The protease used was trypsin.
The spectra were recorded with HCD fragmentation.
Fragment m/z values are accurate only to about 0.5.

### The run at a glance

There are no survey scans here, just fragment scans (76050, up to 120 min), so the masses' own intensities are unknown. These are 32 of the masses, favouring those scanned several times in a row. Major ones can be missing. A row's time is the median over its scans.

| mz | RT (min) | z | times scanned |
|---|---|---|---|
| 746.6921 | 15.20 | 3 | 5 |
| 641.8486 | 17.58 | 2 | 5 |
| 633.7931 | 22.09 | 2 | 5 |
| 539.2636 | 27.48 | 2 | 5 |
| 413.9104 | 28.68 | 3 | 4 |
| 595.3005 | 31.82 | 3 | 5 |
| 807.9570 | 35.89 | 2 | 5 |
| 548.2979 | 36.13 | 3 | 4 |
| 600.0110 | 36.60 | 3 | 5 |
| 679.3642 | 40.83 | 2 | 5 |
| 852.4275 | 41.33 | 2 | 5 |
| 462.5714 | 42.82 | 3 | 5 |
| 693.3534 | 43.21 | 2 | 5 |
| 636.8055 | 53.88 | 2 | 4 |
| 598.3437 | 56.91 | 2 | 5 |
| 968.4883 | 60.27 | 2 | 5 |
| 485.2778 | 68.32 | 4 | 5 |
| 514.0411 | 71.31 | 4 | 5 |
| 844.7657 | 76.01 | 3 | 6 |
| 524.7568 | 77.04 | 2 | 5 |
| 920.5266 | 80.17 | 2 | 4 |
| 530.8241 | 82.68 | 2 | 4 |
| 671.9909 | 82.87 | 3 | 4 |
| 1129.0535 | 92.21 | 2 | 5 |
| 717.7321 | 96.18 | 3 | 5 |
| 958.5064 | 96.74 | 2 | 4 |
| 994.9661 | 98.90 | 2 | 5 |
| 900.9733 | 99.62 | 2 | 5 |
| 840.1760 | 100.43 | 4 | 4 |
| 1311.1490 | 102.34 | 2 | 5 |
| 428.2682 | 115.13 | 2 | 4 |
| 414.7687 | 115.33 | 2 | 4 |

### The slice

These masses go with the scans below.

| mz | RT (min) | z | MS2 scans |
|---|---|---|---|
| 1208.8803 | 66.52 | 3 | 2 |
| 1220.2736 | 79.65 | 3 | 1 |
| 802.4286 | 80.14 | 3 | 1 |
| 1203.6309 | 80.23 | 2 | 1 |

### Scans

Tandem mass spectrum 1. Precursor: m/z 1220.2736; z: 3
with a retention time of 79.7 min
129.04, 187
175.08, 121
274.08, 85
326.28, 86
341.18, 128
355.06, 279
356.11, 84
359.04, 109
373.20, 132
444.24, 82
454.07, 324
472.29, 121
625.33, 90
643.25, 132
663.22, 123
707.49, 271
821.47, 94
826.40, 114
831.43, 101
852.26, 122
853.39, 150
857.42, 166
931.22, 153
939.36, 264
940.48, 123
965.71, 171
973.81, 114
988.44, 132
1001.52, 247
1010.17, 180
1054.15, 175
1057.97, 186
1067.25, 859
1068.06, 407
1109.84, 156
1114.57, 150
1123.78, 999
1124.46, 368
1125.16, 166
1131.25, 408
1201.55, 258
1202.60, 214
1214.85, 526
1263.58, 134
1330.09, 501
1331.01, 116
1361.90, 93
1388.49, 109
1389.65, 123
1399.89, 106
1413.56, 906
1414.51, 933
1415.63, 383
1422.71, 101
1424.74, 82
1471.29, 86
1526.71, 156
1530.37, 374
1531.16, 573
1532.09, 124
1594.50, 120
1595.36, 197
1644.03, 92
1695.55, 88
Possible peptides:
1. TGITVKGTQDARELGNAFSADIPDFDLYSSNTVR, high
Fragment matches: 175.08 is y1 | 274.08 is y2 | 663.22 is y6 | 826.40 is y7 | 939.36 is y8 | 1201.55 is y10 | 1413.56 is y12 | 707.49 is y12 2+ | 1526.71 is y13 | 1330.09 is y24 2+ | 1530.37 is y28 2+ | 1594.50 is y29 2+ | 1644.03 is y30 2+ | 373.20 is b4 | 472.29 is b5 | 1001.52 is b10 | 1067.25 is b21 2+ | 1123.78 is b22 2+ | 355.06 is b4-H2O | 454.07 is b5-H2O | 1114.57 is b22-H2O 2+ | 444.24 is a5 or b9 2+ | 821.47 is b16 2+ or y14 2+ | 973.81 is y17 2+ or b19 2+ | 356.11 is b4-H2O iso1 | 940.48 is y8 iso1 | 1202.60 is y10 iso1 | 1414.51 is y12 iso1

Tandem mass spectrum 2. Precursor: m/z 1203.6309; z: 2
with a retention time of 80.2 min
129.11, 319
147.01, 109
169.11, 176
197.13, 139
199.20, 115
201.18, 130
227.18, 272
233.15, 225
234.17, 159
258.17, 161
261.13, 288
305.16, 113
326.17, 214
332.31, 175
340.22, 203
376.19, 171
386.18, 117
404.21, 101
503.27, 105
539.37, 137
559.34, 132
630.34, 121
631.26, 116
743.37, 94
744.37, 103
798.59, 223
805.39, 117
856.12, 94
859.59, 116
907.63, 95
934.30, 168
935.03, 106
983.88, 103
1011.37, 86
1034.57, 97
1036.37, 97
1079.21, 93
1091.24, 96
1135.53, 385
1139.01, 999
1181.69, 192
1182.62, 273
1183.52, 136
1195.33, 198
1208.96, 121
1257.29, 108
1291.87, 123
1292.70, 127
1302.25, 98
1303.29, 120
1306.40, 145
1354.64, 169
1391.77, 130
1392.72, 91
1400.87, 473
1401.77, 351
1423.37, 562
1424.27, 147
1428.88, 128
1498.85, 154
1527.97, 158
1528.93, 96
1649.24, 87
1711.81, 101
Possible peptides:
1. ILIIGSVN[+0.9840]GDRMPVAGMAAYAASK, low
Fragment matches: 147.01 is y1 | 234.17 is y2 | 305.16 is y3 | 376.19 is y4 | 539.37 is y5 | 798.59 is y16 2+ | 856.12 is y17 2+ | 227.18 is b2 | 340.22 is b3 | 129.11 is y1-H2O | 199.20 is a2

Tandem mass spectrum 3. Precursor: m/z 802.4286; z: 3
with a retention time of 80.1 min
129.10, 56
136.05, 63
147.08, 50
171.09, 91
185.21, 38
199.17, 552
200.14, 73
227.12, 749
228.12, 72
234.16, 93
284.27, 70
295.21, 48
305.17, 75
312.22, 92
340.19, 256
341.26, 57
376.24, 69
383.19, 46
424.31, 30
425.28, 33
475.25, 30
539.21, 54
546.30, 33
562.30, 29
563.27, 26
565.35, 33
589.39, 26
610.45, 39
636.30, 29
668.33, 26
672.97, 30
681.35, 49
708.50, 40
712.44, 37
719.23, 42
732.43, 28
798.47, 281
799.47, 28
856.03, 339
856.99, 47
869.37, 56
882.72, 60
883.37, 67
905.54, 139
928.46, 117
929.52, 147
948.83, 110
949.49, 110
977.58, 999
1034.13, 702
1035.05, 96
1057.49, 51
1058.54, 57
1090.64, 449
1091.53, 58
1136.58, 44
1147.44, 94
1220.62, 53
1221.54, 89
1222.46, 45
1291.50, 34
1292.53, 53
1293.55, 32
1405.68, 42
Possible peptides:
1. ILIIGSVNGDRMPVAGMAAYAASK, high
Fragment matches: 147.08 is y1 | 234.16 is y2 | 305.17 is y3 | 376.24 is y4 | 539.21 is y5 | 610.45 is y6 | 681.35 is y7 | 869.37 is y9 | 1136.58 is y12 | 712.44 is y14 2+ | 798.47 is y16 2+ | 948.83 is y19 2+ | 227.12 is b2 | 340.19 is b3 | 129.10 is y1-H2O | 1405.68 is y14-H2O | 199.17 is a2 | 312.22 is a3 | 136.05 is Y immonium

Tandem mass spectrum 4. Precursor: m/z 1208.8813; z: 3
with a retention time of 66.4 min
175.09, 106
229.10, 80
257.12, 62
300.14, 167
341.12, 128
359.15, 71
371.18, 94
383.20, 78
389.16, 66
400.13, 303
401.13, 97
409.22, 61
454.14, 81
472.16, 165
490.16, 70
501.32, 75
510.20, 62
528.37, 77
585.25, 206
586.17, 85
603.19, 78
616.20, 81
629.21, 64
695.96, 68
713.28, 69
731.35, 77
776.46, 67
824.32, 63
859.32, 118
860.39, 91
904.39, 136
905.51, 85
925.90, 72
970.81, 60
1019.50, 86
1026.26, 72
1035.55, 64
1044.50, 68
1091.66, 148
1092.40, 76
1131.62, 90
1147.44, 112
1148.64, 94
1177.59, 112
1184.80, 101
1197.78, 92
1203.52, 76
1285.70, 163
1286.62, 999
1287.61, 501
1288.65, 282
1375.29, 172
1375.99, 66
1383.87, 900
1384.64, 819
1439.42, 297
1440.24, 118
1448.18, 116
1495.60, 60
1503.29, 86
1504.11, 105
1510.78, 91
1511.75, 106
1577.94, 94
Possible peptides:
1. LDAATMQQPVSDADLQSYYDQHQDQFTQPQR, low
2. LDAATMQQPVSDADIQSYYDQHQDQFTQPQR, low
Leucine and isoleucine cannot be told apart here.
Fragment matches for the leading candidate: 175.09 is y1 | 400.13 is y3 | 629.21 is y5 | 776.46 is y6 | 389.16 is y6 2+ | 904.39 is y7 | 1019.50 is y8 | 1147.44 is y9 | 970.81 is y15 2+ | 1091.66 is y17 2+ | 1184.80 is y19 2+ | 1285.70 is y21 2+ | 1383.87 is y23 2+ | 1511.75 is y25 2+ | 229.10 is b2 | 300.14 is b3 | 371.18 is b4 | 472.16 is b5 | 603.19 is b6 | 731.35 is b7 | 859.32 is b8 | 383.20 is y3-NH3 | 454.14 is b5-H2O | 585.25 is b6-H2O | 713.28 is b7-H2O | 401.13 is y3 iso1 | 586.17 is b6-H2O iso1 | 905.51 is y7 iso1 | 1148.64 is y9 iso1

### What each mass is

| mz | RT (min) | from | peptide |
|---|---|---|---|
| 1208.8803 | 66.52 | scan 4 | LDAATMQQPVSDADLQSYYDQHQDQFTQPQR (I or L uncertain) |
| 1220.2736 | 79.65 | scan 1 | TGITVKGTQDARELGNAFSADIPDFDLYSSNTVR |
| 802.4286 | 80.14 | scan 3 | ILIIGSVNGDRMPVAGMAAYAASK |
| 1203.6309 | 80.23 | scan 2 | ILIIGSVN[+0.9840]GDRMPVAGMAAYAASK (only a guess) |